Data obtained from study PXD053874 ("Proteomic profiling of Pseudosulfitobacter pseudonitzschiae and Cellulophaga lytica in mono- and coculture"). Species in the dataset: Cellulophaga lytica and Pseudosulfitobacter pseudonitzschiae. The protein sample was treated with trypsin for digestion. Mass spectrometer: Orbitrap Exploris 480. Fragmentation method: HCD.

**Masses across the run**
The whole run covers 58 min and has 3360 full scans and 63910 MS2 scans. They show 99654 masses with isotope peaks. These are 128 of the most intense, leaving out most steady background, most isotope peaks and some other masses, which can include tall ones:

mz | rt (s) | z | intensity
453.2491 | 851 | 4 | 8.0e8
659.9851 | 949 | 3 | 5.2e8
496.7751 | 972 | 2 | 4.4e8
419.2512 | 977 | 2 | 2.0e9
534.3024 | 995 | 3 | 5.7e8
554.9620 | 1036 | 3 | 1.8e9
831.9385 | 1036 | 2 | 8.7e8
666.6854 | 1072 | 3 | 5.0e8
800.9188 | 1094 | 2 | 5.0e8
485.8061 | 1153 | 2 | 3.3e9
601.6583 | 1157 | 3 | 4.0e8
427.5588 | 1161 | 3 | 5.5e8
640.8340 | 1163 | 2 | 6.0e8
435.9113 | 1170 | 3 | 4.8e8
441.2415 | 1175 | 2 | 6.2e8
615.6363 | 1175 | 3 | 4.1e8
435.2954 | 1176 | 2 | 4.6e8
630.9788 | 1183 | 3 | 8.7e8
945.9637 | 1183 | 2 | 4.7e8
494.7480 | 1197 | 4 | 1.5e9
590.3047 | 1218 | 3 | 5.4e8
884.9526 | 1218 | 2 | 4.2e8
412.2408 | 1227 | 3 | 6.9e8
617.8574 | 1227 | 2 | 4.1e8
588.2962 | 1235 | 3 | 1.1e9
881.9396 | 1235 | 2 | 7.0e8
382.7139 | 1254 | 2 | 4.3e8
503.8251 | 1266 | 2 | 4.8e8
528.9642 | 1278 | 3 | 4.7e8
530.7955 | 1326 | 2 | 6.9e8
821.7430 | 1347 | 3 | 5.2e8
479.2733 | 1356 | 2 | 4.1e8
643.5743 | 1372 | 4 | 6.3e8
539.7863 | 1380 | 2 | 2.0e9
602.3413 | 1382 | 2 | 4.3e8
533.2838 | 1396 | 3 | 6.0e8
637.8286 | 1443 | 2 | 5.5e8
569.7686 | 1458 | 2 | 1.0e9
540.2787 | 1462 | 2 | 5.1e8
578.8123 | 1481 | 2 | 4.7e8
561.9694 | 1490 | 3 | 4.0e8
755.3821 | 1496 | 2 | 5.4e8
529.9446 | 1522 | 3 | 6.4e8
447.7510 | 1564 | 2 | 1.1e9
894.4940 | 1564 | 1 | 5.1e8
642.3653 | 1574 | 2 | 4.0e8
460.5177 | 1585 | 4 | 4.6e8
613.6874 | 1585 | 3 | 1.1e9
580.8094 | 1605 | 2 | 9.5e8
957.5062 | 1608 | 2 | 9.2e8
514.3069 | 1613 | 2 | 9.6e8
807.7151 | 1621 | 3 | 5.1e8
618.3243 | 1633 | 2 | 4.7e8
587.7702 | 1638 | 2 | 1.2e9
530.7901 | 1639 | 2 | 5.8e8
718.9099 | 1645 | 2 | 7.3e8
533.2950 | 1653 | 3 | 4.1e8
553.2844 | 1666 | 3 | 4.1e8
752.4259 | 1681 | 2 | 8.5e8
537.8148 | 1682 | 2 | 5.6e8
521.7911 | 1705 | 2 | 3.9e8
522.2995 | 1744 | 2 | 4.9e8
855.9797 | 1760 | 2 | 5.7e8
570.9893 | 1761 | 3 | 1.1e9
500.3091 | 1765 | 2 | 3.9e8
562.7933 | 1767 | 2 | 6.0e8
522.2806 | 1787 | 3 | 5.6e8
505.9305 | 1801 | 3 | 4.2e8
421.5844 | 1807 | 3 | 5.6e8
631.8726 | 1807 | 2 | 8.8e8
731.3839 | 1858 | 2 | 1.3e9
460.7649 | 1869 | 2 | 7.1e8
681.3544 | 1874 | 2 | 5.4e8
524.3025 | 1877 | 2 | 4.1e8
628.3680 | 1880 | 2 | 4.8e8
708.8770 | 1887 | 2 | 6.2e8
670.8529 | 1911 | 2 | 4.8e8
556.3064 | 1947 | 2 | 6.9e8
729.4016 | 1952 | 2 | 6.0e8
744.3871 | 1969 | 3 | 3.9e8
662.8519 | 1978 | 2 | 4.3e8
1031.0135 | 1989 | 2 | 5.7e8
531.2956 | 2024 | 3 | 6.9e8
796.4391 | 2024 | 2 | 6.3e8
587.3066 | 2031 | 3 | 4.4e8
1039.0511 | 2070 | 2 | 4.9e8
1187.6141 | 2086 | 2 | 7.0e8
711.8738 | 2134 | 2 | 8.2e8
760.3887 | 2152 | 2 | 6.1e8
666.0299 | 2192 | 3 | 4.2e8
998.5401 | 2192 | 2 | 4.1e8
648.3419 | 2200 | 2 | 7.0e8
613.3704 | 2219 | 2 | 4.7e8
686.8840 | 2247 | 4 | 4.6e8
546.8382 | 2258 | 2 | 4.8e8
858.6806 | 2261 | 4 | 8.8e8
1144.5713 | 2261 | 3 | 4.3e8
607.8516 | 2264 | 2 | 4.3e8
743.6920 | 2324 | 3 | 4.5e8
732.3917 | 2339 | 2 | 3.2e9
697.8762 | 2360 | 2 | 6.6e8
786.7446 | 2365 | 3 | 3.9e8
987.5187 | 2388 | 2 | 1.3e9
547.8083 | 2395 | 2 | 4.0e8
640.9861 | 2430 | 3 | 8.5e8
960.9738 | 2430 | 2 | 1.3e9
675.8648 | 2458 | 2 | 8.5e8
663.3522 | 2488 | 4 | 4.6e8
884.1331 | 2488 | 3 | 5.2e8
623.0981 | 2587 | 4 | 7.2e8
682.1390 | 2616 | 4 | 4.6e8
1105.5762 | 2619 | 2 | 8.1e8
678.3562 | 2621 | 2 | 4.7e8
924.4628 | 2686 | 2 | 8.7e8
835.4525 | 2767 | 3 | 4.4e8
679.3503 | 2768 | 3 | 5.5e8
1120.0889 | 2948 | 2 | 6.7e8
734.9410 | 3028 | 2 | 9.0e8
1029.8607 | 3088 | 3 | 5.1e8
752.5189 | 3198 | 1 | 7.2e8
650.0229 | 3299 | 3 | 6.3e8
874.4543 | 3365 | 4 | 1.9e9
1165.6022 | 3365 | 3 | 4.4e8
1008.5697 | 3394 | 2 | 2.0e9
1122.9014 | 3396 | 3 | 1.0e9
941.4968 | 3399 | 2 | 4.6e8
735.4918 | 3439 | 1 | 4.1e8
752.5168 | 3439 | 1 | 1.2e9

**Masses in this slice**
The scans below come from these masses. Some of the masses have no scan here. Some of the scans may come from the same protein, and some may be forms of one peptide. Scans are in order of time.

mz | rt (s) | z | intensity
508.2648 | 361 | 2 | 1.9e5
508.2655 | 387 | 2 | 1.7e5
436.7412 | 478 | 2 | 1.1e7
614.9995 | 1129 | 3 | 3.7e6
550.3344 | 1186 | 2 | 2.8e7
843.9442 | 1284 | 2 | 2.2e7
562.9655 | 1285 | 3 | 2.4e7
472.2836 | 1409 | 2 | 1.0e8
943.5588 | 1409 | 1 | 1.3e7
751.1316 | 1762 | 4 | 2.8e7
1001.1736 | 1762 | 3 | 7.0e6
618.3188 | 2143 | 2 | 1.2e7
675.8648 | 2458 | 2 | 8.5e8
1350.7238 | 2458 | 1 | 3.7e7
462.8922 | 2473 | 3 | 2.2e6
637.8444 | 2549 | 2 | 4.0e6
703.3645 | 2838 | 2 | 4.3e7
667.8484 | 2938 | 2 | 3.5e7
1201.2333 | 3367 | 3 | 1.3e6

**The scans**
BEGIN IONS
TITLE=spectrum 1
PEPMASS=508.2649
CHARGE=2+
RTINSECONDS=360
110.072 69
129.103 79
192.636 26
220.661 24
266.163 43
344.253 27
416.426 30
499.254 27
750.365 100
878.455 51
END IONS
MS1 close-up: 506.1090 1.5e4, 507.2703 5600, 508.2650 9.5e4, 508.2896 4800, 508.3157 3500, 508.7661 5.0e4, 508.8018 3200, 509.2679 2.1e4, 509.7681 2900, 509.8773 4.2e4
Annotated peaks:
  750.37 y7+
  878.46 y8+ +K
  266.16 b2+ +HK
  129.10 y1-H2O+
  499.25 precursor-H2O++
  110.07 imm(H)
Best candidate: HKANTETSK
Certainty: favoured

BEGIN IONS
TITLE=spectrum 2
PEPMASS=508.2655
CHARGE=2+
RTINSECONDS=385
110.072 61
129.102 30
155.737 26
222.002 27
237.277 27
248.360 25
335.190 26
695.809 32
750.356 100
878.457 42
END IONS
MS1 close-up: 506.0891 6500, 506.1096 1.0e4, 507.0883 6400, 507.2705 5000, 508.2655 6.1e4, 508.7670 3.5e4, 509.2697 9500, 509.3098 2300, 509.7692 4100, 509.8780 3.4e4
Annotated peaks:
  335.19 y3+ +TSK
  750.36 y7+
  878.46 y8+ +K
  129.10 y1-H2O+
  110.07 imm(H)
Best candidate: HKANTETSK
Certainty: favoured

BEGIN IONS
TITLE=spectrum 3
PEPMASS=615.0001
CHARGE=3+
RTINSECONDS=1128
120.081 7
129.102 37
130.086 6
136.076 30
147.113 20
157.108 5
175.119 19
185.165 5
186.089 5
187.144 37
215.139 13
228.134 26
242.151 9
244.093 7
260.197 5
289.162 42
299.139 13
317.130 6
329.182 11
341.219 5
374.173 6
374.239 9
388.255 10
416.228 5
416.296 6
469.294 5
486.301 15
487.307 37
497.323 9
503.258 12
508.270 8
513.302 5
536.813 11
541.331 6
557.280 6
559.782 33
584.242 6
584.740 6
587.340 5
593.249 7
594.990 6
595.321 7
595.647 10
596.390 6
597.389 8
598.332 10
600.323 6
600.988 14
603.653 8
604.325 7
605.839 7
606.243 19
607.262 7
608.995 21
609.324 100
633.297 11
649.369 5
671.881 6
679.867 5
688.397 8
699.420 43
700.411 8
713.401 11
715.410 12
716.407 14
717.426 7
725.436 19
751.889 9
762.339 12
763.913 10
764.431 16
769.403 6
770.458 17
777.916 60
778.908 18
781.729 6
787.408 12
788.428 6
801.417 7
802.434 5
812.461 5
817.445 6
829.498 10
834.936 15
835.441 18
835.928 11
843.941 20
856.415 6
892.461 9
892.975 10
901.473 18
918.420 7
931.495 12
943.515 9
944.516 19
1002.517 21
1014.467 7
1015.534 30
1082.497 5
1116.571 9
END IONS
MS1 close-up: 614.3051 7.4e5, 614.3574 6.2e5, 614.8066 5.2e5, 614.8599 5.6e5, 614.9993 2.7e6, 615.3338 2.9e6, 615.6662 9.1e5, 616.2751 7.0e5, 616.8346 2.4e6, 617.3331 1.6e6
Annotated peaks:
  175.12 y1+ +R
  289.16 y2+ +N
  633.30 y5+ +SQE
  762.34 y6+ +E
  559.78 y9++ +SLR
  787.41 y13++
  843.94 y14++ +L
  497.32 b4+
  596.39 b5+ +V
  725.44 b6+ +E
  812.46 b7+ +S
  541.33 b9++ +LR
  605.84 b10++ +E
  649.37 b11++ +S
  713.40 b12++ +Q
  777.92 b13++ +E
  834.94 b14++ +N
  157.11 y1-H2O+
  835.44 y14-NH3++
  769.40 b13-NH3++
  609.00 precursor-H2O+++
  609.32 precursor-NH3+++
  341.22 int(LQV)
Best candidate: RLQVVESLRESQENR
Certainty: secure

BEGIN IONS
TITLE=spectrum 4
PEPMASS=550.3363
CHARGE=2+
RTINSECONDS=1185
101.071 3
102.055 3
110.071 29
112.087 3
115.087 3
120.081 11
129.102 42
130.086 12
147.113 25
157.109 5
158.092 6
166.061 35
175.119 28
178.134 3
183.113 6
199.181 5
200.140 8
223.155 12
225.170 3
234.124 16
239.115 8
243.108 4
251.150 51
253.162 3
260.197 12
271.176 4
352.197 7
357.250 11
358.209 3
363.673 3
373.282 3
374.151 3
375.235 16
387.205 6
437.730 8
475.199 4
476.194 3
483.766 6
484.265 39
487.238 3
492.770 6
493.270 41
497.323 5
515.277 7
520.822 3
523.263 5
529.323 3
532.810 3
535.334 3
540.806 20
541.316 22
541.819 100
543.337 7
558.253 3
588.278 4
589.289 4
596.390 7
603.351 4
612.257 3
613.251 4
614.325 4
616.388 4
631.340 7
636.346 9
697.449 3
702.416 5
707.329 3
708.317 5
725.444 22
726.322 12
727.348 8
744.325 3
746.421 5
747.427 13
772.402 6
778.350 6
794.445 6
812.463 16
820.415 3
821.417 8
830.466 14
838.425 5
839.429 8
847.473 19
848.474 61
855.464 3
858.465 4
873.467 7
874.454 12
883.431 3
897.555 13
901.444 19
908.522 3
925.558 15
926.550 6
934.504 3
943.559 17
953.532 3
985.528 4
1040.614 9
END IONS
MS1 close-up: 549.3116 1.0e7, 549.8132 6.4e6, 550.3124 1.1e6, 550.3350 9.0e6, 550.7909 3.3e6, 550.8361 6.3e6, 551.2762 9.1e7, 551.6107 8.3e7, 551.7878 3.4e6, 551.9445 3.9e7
Compared with scan 3, this peptide measures about 743.32 Da lighter. Shared peaks include scan 3's b4+, b5+, b7+ and y1+.
Annotated peaks:
  175.12 y1+ +R
  375.24 y3+ +SL
  603.35 y5+ +VE
  702.42 y6+ +V
  830.47 y7+ +Q
  943.56 y8+ +L
  497.32 b4+
  596.39 b5+ +V
  812.46 b7+ +ES
  925.56 b8+ +L
  157.11 y1-H2O+
  158.09 y1-NH3+
  271.18 y2-NH3+
  358.21 y3-NH3+
  253.16 b2-NH3+
  794.45 b7-H2O+
  908.52 b8-NH3+
  897.56 a8+
  541.82 precursor-NH3++
  101.07 imm(Q)
  102.06 imm(E)
  112.09 imm(R-NH3)
Best candidate: RLQVVESLR
Certainty: secure
Likely co-fragmented peptide: IHTMNQLLK [z=2] - y1+ 147.11, b2+ 251.15, y2+ 260.20, b3+ 352.20, y3+ 373.28, y6+ 746.42, b7+ 838.43, y7+ 847.47

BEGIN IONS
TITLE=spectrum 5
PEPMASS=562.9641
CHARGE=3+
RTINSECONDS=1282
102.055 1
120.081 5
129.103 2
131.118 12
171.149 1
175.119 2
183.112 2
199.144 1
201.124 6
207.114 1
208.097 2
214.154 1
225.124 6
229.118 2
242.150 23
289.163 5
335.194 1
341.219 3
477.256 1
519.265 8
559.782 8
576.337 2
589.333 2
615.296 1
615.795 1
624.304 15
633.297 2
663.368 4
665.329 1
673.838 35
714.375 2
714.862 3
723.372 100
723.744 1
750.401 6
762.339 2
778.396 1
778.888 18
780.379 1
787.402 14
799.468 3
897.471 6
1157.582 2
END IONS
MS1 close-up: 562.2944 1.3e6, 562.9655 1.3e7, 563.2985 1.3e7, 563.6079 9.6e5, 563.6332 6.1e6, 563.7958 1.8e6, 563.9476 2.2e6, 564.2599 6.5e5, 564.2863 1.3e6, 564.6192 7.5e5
Against scan 3, the neutral mass is about 156.11 Da lighter. Shared peaks include scan 3's y1+, y2+, y5+, y6+, y9++ and y13++. Shifted by that mass: that scan's b4+ to 341.22 (b3+ here).
Annotated peaks:
  175.12 y1+ +R
  289.16 y2+ +N
  633.30 y5+ +SQE
  762.34 y6+ +E
  559.78 y9++ +SLR
  624.30 y10++ +E
  673.84 y11++ +V
  723.37 y12++ +V
  787.40 y13++ +Q
  242.15 b2+ +LQ
  341.22 b3+ +V
  615.80 y10-NH3++
  665.33 y11-NH3++
  714.86 y12-NH3++
  778.40 y13-H2O++
  778.89 y13-NH3++
  225.12 b2-NH3+
  214.15 a2+
  171.15 int(VV-CO)
  183.11 int(SL-H2O)
  199.14 int(VV)
  201.12 int(SL)
  229.12 int(VE)
  102.06 imm(E)
Best candidate: LQVVESLRESQENR
Certainty: secure

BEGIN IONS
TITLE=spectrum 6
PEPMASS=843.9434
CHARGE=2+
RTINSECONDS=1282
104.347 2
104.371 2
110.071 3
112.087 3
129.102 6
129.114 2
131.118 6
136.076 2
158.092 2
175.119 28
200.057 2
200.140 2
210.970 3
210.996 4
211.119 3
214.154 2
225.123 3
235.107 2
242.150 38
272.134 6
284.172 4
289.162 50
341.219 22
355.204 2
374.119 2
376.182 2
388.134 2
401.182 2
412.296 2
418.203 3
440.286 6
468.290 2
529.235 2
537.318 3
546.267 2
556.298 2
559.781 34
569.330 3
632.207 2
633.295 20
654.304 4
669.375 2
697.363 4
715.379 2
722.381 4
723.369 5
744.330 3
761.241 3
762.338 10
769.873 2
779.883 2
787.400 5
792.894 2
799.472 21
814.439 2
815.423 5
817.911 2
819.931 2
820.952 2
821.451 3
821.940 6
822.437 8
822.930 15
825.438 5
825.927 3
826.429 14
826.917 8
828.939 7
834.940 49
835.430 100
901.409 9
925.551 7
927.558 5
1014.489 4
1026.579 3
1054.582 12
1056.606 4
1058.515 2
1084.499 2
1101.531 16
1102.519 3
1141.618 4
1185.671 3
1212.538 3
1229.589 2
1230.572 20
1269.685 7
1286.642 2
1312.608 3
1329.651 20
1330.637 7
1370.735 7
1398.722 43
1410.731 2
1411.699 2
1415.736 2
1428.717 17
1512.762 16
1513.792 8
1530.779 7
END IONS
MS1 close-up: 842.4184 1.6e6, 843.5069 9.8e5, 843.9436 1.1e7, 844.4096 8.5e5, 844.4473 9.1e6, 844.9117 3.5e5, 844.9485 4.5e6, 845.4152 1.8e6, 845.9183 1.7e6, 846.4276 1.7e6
The same neutral mass as scan 5, in a different charge state and at about the same time. The peaks in common include that scan's b3+, y1+, y2+, y5+, y6+, y9++, y12++ and y13++.
Annotated peaks:
  175.12 y1+ +R
  289.16 y2+ +N
  418.20 y3+ +E
  546.27 y4+ +Q
  633.30 y5+ +S
  762.34 y6+ +E
  559.78 y9++ +SLR
  723.37 y12++ +VVE
  787.40 y13++ +Q
  242.15 b2+ +LQ
  341.22 b3+ +V
  440.29 b4+ +V
  569.33 b5+ +E
  925.55 b8+ +SLR
  1054.58 b9+ +E
  1141.62 b10+ +S
  1269.69 b11+ +Q
  1398.72 b12+ +E
  1512.76 b13+ +N
  158.09 y1-NH3+
  272.13 y2-NH3+
  401.18 y3-NH3+
  529.24 y4-NH3+
  744.33 y6-H2O+
  901.41 y7-NH3+
  1014.49 y8-NH3+
  1101.53 y9-NH3+
  1229.59 y10-H2O+
  1230.57 y10-NH3+
  1329.65 y11-NH3+
  1428.72 y12-NH3+
  225.12 b2-NH3+
  214.15 a2+
  1370.74 a12+
  834.94 precursor-H2O++
  835.43 precursor-NH3++
  112.09 imm(R-NH3)
  129.11 imm(R)
Best candidate: LQVVESLRESQENR
Certainty: secure

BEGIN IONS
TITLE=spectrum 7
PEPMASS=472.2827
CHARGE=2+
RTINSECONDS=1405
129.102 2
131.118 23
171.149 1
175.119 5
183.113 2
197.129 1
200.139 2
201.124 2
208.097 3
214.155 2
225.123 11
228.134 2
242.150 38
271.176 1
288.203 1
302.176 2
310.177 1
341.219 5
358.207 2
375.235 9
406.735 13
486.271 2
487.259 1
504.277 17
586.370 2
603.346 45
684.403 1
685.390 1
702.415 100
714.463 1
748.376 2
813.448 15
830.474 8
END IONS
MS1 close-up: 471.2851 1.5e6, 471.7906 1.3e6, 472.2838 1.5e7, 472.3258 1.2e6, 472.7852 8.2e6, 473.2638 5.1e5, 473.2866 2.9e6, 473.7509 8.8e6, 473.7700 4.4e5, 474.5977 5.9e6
Relative to scan 4, the neutral mass is about 156.11 Da lighter. Recurring here: that scan's y1+, y3+, y5+, y6+ and y7+. Shifted by that mass: scan 4's b4+ to 341.22 (b3+ here).
Annotated peaks:
  175.12 y1+ +R
  288.20 y2+ +L
  375.24 y3+ +S
  504.28 y4+ +E
  603.35 y5+ +V
  302.18 y5++
  702.42 y6+ +V
  830.47 y7+ +Q
  242.15 b2+ +LQ
  341.22 b3+ +V
  271.18 y2-NH3+
  358.21 y3-NH3+
  486.27 y4-H2O+
  684.40 y6-H2O+
  685.39 y6-NH3+
  813.45 y7-NH3+
  406.74 y7-H2O++
  225.12 b2-NH3+
  214.16 a2+
  183.11 int(SL-H2O)
  200.14 int(QV-CO)
  201.12 int(SL)
  228.13 int(QV)
Best candidate: LQVVESLR
Certainty: secure

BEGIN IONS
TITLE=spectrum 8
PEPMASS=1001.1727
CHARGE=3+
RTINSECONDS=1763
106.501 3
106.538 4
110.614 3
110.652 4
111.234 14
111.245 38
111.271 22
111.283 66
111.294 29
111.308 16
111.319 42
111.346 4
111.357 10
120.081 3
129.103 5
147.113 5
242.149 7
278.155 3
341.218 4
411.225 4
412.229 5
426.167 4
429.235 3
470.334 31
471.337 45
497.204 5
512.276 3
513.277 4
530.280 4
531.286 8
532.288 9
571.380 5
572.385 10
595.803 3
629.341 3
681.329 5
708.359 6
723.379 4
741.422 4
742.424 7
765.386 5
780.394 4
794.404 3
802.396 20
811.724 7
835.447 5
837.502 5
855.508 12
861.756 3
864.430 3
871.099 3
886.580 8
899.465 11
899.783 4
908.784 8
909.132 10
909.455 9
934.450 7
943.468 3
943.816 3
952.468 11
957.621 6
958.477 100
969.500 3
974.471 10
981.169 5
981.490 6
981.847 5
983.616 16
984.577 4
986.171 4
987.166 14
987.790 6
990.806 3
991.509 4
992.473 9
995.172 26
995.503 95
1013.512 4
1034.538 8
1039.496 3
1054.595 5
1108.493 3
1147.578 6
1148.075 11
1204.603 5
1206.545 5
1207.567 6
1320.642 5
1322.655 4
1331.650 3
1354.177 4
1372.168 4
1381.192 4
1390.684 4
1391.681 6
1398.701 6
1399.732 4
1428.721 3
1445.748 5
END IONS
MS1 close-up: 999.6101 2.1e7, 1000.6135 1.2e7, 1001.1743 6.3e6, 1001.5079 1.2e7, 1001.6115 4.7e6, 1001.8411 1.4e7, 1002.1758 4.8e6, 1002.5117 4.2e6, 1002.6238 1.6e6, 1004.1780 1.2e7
Against scan 6, the neutral mass is about 1314.62 Da heavier. Shared peaks include that scan's b2+, b3+, b9+ and b12+.
Annotated peaks:
  147.11 y1+ +K
  278.16 y2+ +M
  708.36 y5+ +WMI
  934.45 y7+ +PE
  1204.60 y9+ +NR
  802.40 y12++ +NRE
  974.47 y15++ +SQE
  242.15 b2+ +LQ
  341.22 b3+ +V
  1054.60 b9+
  1398.70 b12+ +SQE
  899.47 b15++ +NRE
  1034.54 b17++ +NR
  1147.58 b19++ +PE
  129.10 y1-H2O+
  1322.66 y21-NH3++
  1372.17 y22-NH3++
  1354.18 b22-NH3++
  995.17 precursor-H2O+++
  995.50 precursor-NH3+++
  429.24 int(VESL)
  1148.08 b19++ 13C
Best candidate: LQVVESLRESQENRENRPEWMIMK
Certainty: probable

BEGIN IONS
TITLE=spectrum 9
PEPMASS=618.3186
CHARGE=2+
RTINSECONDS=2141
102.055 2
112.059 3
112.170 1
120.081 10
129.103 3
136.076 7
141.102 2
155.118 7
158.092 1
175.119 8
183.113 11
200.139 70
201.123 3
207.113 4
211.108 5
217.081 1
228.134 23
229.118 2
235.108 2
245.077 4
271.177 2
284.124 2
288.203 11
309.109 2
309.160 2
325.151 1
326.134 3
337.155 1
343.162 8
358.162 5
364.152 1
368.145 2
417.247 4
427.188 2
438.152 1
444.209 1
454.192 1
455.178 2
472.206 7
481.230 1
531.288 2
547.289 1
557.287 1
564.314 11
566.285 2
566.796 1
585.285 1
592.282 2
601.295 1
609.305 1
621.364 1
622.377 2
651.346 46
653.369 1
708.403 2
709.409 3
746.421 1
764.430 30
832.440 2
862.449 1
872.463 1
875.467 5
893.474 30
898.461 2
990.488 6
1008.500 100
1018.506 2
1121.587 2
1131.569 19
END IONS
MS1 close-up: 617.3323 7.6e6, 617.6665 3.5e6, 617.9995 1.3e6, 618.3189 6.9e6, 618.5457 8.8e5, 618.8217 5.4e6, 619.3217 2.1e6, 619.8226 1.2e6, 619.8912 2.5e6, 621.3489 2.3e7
Annotated peaks:
  175.12 y1+ +R
  288.20 y2+ +L
  417.25 y3+ +E
  564.31 y4+ +F
  651.35 y5+ +S
  764.43 y6+ +L
  893.47 y7+ +E
  1008.50 y8+ +D
  1121.59 y9+ +L
  228.13 b2+ +NL
  343.16 b3+ +D
  472.21 b4+ +E
  585.29 b5+ +L
  158.09 y1-NH3+
  271.18 y2-NH3+
  547.29 y4-NH3+
  746.42 y6-H2O+
  875.47 y7-H2O+
  990.49 y8-H2O+
  211.11 b2-NH3+
  325.15 b3-H2O+
  326.13 b3-NH3+
  454.19 b4-H2O+
  455.18 b4-NH3+
  200.14 a2+
  444.21 a4+
  183.11 int(LS-H2O)
  201.12 int(LS)
  207.11 int(SF-CO)
  217.08 int(DE-CO)
  229.12 int(LD)
  235.11 int(SF)
  245.08 int(DE)
  358.16 int(LDE)
  364.15 int(SFE)
  102.06 imm(E)
  120.08 imm(F)
Best candidate: NLDELSFELR
Certainty: secure

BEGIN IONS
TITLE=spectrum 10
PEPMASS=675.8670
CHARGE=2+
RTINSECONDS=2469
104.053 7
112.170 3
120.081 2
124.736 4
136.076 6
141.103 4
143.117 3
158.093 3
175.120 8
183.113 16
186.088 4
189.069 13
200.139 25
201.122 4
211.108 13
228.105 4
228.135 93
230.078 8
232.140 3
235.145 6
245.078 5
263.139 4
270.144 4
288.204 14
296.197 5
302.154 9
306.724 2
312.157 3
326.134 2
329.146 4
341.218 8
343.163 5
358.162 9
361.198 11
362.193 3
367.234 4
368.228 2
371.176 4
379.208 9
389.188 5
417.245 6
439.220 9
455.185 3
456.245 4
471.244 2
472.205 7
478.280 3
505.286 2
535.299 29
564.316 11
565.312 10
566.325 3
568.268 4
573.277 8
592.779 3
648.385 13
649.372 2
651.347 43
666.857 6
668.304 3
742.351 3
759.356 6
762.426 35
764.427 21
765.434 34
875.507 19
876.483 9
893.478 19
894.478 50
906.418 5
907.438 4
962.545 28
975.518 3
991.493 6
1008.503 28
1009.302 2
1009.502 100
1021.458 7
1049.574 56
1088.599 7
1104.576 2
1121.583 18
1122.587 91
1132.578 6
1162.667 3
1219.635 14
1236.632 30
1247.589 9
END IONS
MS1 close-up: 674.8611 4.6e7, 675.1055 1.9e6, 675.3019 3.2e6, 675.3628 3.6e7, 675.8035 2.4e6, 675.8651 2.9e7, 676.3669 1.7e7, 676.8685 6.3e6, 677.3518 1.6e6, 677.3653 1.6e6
Annotated peaks:
  175.12 y1+ +R
  288.20 y2+ +L
  417.25 y3+ +E
  564.32 y4+ +F
  651.35 y5+ +S
  764.43 y6+ +L
  893.48 y7+ +E
  1008.50 y8+ +D
  1121.58 y9+ +L
  228.14 b2+ +IN
  341.22 b3+ +L
  456.25 b4+ +D
  158.09 y1-NH3+
  211.11 b2-NH3+
  439.22 b4-NH3+
  568.27 b5-NH3+
  200.14 a2+
  343.16 int(NLD)
  358.16 int(LDE)
  471.24 int(LDEL)
  472.21 int(NLDE)
  120.08 imm(F)
  765.43 y6+ 13C
  894.48 y7+ 13C
  1009.50 y8+ 13C
  1122.59 y9+ 13C
Best candidate: INLDELSFELR via the M+2 peak
Certainty: secure

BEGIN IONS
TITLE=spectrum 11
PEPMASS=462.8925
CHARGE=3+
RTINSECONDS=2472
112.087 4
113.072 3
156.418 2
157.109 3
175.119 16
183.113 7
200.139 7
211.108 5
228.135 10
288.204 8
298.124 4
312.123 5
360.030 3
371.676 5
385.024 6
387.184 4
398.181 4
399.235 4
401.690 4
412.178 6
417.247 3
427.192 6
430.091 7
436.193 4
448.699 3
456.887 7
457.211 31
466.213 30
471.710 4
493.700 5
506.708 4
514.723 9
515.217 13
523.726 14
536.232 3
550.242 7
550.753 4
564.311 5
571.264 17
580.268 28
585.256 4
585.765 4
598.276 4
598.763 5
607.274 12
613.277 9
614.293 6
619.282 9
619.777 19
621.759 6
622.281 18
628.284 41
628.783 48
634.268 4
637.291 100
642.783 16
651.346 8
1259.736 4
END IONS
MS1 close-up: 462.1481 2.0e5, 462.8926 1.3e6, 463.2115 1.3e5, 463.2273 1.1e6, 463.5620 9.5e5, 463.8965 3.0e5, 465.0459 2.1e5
Relative to scan 9, the neutral mass is about 151.03 Da heavier. Shared peaks include scan 9's y1+, y2+, y3+, y4+ and y5+.
Annotated peaks:
  175.12 y1+ +R
  288.20 y2+ +L
  417.25 y3+ +E
  564.31 y4+ +F
  651.35 y5+ +S
  466.21 y7++ +E[+37.9469]L
  523.73 y8++ +D
  580.27 y9++ +L
  387.18 y9+++
  637.29 y10++ +N
  228.14 b2+ +IN
  157.11 y1-H2O+
  399.24 y3-H2O+
  514.72 y8-H2O++
  515.22 y8-NH3++
  571.26 y9-H2O++
  628.28 y10-H2O++
  628.78 y10-NH3++
  211.11 b2-NH3+
  200.14 a2+
  456.89 precursor-H2O+++
  457.21 precursor-NH3+++
  112.09 imm(R-NH3)
Best candidate: INLDELSFELR, carrying a calcium ion in place of two protons (+37.947 Da) at an undetermined site
Certainty: probable

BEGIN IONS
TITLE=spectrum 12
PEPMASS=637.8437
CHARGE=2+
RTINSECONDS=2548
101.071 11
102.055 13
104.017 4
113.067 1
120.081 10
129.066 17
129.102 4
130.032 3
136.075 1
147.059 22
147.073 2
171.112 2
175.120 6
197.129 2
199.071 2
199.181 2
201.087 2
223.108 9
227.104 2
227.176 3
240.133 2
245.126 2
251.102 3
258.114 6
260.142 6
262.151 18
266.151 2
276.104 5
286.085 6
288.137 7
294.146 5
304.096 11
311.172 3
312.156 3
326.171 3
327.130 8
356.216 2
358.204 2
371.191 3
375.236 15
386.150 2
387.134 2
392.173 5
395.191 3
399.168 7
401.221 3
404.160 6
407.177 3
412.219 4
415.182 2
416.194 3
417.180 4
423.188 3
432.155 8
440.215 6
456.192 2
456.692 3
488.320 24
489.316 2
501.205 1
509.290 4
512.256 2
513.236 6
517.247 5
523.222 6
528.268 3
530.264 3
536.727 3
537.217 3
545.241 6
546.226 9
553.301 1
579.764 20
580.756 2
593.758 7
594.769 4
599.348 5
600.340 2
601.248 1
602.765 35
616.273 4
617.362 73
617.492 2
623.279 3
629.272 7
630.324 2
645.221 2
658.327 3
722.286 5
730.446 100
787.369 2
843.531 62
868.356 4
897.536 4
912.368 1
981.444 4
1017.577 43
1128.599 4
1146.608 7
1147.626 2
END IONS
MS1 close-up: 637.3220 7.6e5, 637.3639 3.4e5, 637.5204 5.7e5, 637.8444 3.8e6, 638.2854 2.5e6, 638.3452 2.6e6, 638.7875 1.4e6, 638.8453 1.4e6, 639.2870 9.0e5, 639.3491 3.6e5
Annotated peaks:
  175.12 y1+ +R
  262.15 y2+ +S
  375.24 y3+ +L
  488.32 y4+ +L
  617.36 y5+ +E
  730.45 y6+ +I
  843.53 y7+ +L
  1017.58 y8+ +C[+71.0371]
  509.29 y8++
  129.07 b2+ +GA
  432.16 b4+ +EC[+71.0371]
  545.24 b5+ +L
  658.33 b6+ +I
  787.37 b7+ +E
  245.13 y2-NH3+
  599.35 y5-H2O+
  600.34 y5-NH3+
  1128.60 y9-H2O+
  101.07 a2+
  404.16 a4+
  517.25 a5+
  630.32 a6+
  199.18 int(LI-CO)
  201.09 int(AE)
  227.18 int(LI)
  260.14 int(C[+71.0371]L-CO)
  276.10 int(EC[+71.0371]-CO)
  286.09 int(EC[+71.0371]-H2O)
  288.14 int(C[+71.0371]L)
  304.10 int(EC[+71.0371])
  356.22 int(LIE)
  399.17 int(EC[+71.0371]L-H2O)
  401.22 int(C[+71.0371]LI)
  417.18 int(EC[+71.0371]L)
  530.26 int(EC[+71.0371]LI)
  102.06 imm(E)
Best candidate: GAEC[+71.0371]LIELLSR
Certainty: probable

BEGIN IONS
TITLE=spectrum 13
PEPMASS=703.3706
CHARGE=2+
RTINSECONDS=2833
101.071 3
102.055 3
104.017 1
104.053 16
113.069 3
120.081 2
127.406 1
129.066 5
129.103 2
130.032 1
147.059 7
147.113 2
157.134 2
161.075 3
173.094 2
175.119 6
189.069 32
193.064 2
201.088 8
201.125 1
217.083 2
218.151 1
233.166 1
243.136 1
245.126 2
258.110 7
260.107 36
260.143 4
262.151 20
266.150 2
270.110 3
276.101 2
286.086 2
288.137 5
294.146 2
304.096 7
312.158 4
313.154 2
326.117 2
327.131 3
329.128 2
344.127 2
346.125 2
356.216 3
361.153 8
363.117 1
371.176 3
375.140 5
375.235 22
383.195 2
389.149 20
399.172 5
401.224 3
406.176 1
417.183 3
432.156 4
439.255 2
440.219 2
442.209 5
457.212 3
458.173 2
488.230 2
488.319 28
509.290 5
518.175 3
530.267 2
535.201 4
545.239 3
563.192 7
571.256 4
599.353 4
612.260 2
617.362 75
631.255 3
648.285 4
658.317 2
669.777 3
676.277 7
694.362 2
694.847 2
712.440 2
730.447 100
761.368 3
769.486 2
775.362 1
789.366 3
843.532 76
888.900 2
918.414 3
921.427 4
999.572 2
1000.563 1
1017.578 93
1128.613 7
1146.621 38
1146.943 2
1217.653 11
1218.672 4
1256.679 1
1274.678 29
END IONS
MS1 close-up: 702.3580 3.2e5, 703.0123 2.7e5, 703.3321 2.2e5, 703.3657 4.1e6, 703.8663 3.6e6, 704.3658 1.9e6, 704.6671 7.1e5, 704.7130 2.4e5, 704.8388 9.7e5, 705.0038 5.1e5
Against scan 12, this peptide measures about 131.05 Da heavier. The peaks in common include that scan's y2+, y3+, y4+, y5+, y6+, y7+, y8+ and y8++. Moved by the same mass: that scan's b6+ to 789.37 (b7+ here), b7+ to 918.41 (b8+ here).
Annotated peaks:
  175.12 y1+ +R
  262.15 y2+ +S
  375.24 y3+ +L
  488.32 y4+ +L
  617.36 y5+ +E
  730.45 y6+ +I
  843.53 y7+ +L
  1017.58 y8+ +C[+71.0371]
  509.29 y8++
  1146.62 y9+ +E
  1217.65 y10+ +A
  1274.68 y11+ +G
  189.07 b2+ +MG
  260.11 b3+ +A
  389.15 b4+ +E
  563.19 b5+ +C[+71.0371]
  676.28 b6+ +L
  789.37 b7+ +I
  918.41 b8+ +E
  245.13 y2-NH3+
  599.35 y5-H2O+
  712.44 y6-H2O+
  999.57 y8-H2O+
  1128.61 y9-H2O+
  1256.68 y11-H2O+
  161.08 a2+
  361.15 a4+
  535.20 a5+
  648.29 a6+
  761.37 a7+
  694.36 precursor-H2O++
  694.85 precursor-NH3++
  101.07 int(GA-CO)
  129.07 int(GA)
  173.09 int(AE-CO)
  201.09 int(AE)
  201.13 int(LS)
  243.14 int(IE)
  258.11 int(GAE)
  260.14 int(C[+71.0371]L-CO)
  276.10 int(EC[+71.0371]-CO)
  286.09 int(EC[+71.0371]-H2O)
  288.14 int(C[+71.0371]L)
  304.10 int(EC[+71.0371])
  356.22 int(LIE)
  399.17 int(EC[+71.0371]L-H2O)
  401.22 int(C[+71.0371]LI)
  417.18 int(EC[+71.0371]L)
  432.16 int(GAEC[+71.0371])
  530.27 int(EC[+71.0371]LI)
  102.06 imm(E)
  104.05 imm(M)
Best candidate: MGAEC[+71.0371]LIELLSR
Certainty: probable

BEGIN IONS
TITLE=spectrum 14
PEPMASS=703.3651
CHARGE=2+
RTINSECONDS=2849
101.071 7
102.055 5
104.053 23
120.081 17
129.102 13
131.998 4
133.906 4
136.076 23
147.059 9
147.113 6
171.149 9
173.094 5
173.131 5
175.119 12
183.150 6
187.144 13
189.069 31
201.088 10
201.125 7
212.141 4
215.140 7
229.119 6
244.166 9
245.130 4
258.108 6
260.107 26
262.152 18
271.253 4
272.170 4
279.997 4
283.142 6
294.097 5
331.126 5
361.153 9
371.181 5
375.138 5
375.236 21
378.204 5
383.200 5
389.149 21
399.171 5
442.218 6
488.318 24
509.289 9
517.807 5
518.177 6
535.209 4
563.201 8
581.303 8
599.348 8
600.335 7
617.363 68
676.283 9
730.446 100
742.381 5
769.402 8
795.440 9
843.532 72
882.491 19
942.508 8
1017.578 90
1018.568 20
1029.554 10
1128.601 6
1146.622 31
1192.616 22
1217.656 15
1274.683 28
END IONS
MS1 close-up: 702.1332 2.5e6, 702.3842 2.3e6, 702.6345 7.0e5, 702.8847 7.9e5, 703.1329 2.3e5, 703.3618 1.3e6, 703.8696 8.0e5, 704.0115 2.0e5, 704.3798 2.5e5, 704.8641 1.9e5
Same precursor as scan 13 and at about the same time. The peaks in common include scan 13's y5+, y6+, y7+, y8+, y8++, y9+, y10+ and y11+.
Annotated peaks:
  175.12 y1+ +R
  262.15 y2+ +S
  375.24 y3+ +L
  488.32 y4+ +L
  617.36 y5+ +E
  730.45 y6+ +I
  843.53 y7+ +L
  1017.58 y8+ +C[+71.0371]
  509.29 y8++
  1146.62 y9+ +E
  1217.66 y10+ +A
  1274.68 y11+ +G
  189.07 b2+ +MG
  260.11 b3+ +A
  389.15 b4+ +E
  563.20 b5+ +C[+71.0371]
  676.28 b6+ +L
  599.35 y5-H2O+
  600.34 y5-NH3+
  1128.60 y9-H2O+
  361.15 a4+
  173.09 int(AE-CO)
  201.09 int(AE)
  201.13 int(LS)
  258.11 int(GAE)
  102.06 imm(E)
  104.05 imm(M)
Best candidate: MGAEC[+71.0371]LIELLSR
Certainty: probable

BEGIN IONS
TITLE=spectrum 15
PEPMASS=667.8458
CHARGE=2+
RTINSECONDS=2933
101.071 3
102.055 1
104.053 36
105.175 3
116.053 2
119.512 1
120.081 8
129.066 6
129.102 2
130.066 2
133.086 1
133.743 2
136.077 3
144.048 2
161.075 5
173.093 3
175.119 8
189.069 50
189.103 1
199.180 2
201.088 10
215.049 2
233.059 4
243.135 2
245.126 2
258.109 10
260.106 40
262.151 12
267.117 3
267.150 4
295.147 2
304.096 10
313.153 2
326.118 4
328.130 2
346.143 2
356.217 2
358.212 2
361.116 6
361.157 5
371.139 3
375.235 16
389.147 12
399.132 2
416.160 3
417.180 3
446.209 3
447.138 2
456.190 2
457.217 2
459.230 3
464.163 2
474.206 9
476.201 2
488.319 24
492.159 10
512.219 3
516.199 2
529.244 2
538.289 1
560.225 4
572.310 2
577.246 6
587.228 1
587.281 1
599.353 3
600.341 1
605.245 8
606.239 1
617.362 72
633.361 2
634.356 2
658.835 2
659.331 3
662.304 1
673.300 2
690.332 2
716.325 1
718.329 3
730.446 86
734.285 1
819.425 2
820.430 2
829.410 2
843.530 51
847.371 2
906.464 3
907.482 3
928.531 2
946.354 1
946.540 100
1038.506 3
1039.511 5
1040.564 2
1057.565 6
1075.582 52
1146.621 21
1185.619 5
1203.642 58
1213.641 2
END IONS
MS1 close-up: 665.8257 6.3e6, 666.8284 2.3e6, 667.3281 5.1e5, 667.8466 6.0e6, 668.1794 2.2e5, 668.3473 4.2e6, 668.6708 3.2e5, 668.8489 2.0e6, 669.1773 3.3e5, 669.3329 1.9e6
Against scan 14, the neutral mass is about 71.04 Da lighter. Shared peaks include scan 14's b4+, y1+, y2+, y3+, y4+, y5+, y6+ and y7+. Moved by the same mass: that scan's b5+ to 492.16, b6+ to 605.25, y8+ to 946.54, y9+ to 1075.58, y10+ to 1146.62.
Annotated peaks:
  175.12 y1+ +R
  262.15 y2+ +S
  375.24 y3+ +L
  488.32 y4+ +L
  617.36 y5+ +E
  730.45 y6+ +I
  843.53 y7+ +L
  946.54 y8+ +C
  1075.58 y9+ +E
  1146.62 y10+ +A
  1203.64 y11+ +G
  189.07 b2+ +MG
  260.11 b3+ +A
  389.15 b4+ +E
  492.16 b5+ +C
  605.25 b6+ +L
  718.33 b7+ +I
  847.37 b8+ +E
  245.13 y2-NH3+
  358.21 y3-NH3+
  599.35 y5-H2O+
  600.34 y5-NH3+
  928.53 y8-H2O+
  1057.57 y9-H2O+
  371.14 b4-H2O+
  587.23 b6-H2O+
  161.08 a2+
  361.16 a4+
  464.16 a5+
  577.25 a6+
  690.33 a7+
  658.84 precursor-H2O++
  659.33 precursor-NH3++
  101.07 int(GA-CO)
  129.07 int(GA)
  173.09 int(AE-CO)
  201.09 int(AE)
  215.05 int(EC-H2O)
  233.06 int(EC)
  243.14 int(IE)
  258.11 int(GAE)
  304.10 int(AEC)
  346.14 int(ECL)
  356.22 int(LIE)
  361.12 int(GAEC)
  417.18 int(AECL)
  459.23 int(ECLI)
  102.06 imm(E)
  104.05 imm(M)
Best candidate: MGAECLIELLSR
Certainty: probable

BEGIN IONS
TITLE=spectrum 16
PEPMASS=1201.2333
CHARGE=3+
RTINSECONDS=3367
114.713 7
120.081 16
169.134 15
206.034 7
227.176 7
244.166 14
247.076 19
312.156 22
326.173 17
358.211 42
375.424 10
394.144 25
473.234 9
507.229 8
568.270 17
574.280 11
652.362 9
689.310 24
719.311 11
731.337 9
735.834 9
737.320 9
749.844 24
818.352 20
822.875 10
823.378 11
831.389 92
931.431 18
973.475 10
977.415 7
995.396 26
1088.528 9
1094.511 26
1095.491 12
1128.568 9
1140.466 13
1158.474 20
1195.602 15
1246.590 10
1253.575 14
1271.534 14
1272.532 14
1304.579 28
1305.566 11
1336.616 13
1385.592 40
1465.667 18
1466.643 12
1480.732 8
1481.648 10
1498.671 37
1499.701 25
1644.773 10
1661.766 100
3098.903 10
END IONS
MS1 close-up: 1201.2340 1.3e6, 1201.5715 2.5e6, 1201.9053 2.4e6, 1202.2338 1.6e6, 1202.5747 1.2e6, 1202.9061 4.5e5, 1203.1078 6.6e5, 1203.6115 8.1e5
Annotated peaks:
  358.21 y3+ +PNK
  473.23 y4+ +D
  574.28 y5+ +T
  689.31 y6+ +D
  818.35 y7+ +E
  931.43 y8+ +L
  1094.51 y9+ +Y
  1336.62 y11+ +NQ
  1465.67 y12+ +E
  1661.77 y14+ +PV
  831.39 y14++
  247.08 b2+ +MD
  394.14 b3+ +F
  507.23 b4+ +L
  737.32 b6+ +TE
  995.40 b8+ +EE
  1158.47 b9+ +Y
  1271.53 b10+ +L
  1385.59 b11+ +N
  1498.67 b12+ +I
  822.88 y14-NH3++
  719.31 b6-H2O+
  1140.47 b9-H2O+
  1481.65 b12-NH3+
  227.18 int(IL)
  326.17 int(PVE)
  568.27 int(PVENQ)
  731.34 int(PVENQY)
  120.08 imm(F)
  823.38 y14-NH3++ 13C
  1272.53 b10+ 13C
Best candidate: MDFLTEEEYLNILESIPVENQYLEDTDPNK
Certainty: secure

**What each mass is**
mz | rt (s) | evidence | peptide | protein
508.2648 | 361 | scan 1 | HKANTETSK (uncertain) | rpoC, if the peptide is right
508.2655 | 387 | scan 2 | HKANTETSK (uncertain) | rpoC, if the peptide is right
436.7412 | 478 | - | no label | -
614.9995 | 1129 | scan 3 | RLQVVESLRESQENR | rpoC
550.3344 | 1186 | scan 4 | RLQVVESLR | rpoC
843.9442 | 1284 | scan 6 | LQVVESLRESQENR | rpoC
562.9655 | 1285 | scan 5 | LQVVESLRESQENR | rpoC
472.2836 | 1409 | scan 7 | LQVVESLR | rpoC
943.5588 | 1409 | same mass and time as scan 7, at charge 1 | LQVVESLR | rpoC
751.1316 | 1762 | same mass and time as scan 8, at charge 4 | LQVVESLRESQENRENRPEWMIMK | rpoC
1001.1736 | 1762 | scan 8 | LQVVESLRESQENRENRPEWMIMK | rpoC
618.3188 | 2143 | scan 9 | NLDELSFELR | rpoC
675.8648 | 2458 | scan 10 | INLDELSFELR via the M+2 peak | rpoC
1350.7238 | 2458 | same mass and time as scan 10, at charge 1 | INLDELSFELR via the M+2 peak | rpoC
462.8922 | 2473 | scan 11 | INLDELSFELR, carrying a calcium ion in place of two protons (+37.947 Da) at an undetermined site | rpoC
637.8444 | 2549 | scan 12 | GAEC[+71.0371]LIELLSR | rpoC
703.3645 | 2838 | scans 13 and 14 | MGAEC[+71.0371]LIELLSR | rpoC
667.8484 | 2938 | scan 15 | MGAECLIELLSR | rpoC
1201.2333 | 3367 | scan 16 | MDFLTEEEYLNILESIPVENQYLEDTDPNK | rpoC

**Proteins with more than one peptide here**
- Scans 3, 4, 5, 6, 7, 8, 9, 10, 11, 12, 13, 14, 15 and 16: 10 peptides of DNA-directed RNA polymerase subunit beta' (rpoC, F0RA29). These scans cover residues 159-188, 193-215 and 233-257 of its 1432 residues. Scans 1 and 2 may belong here too.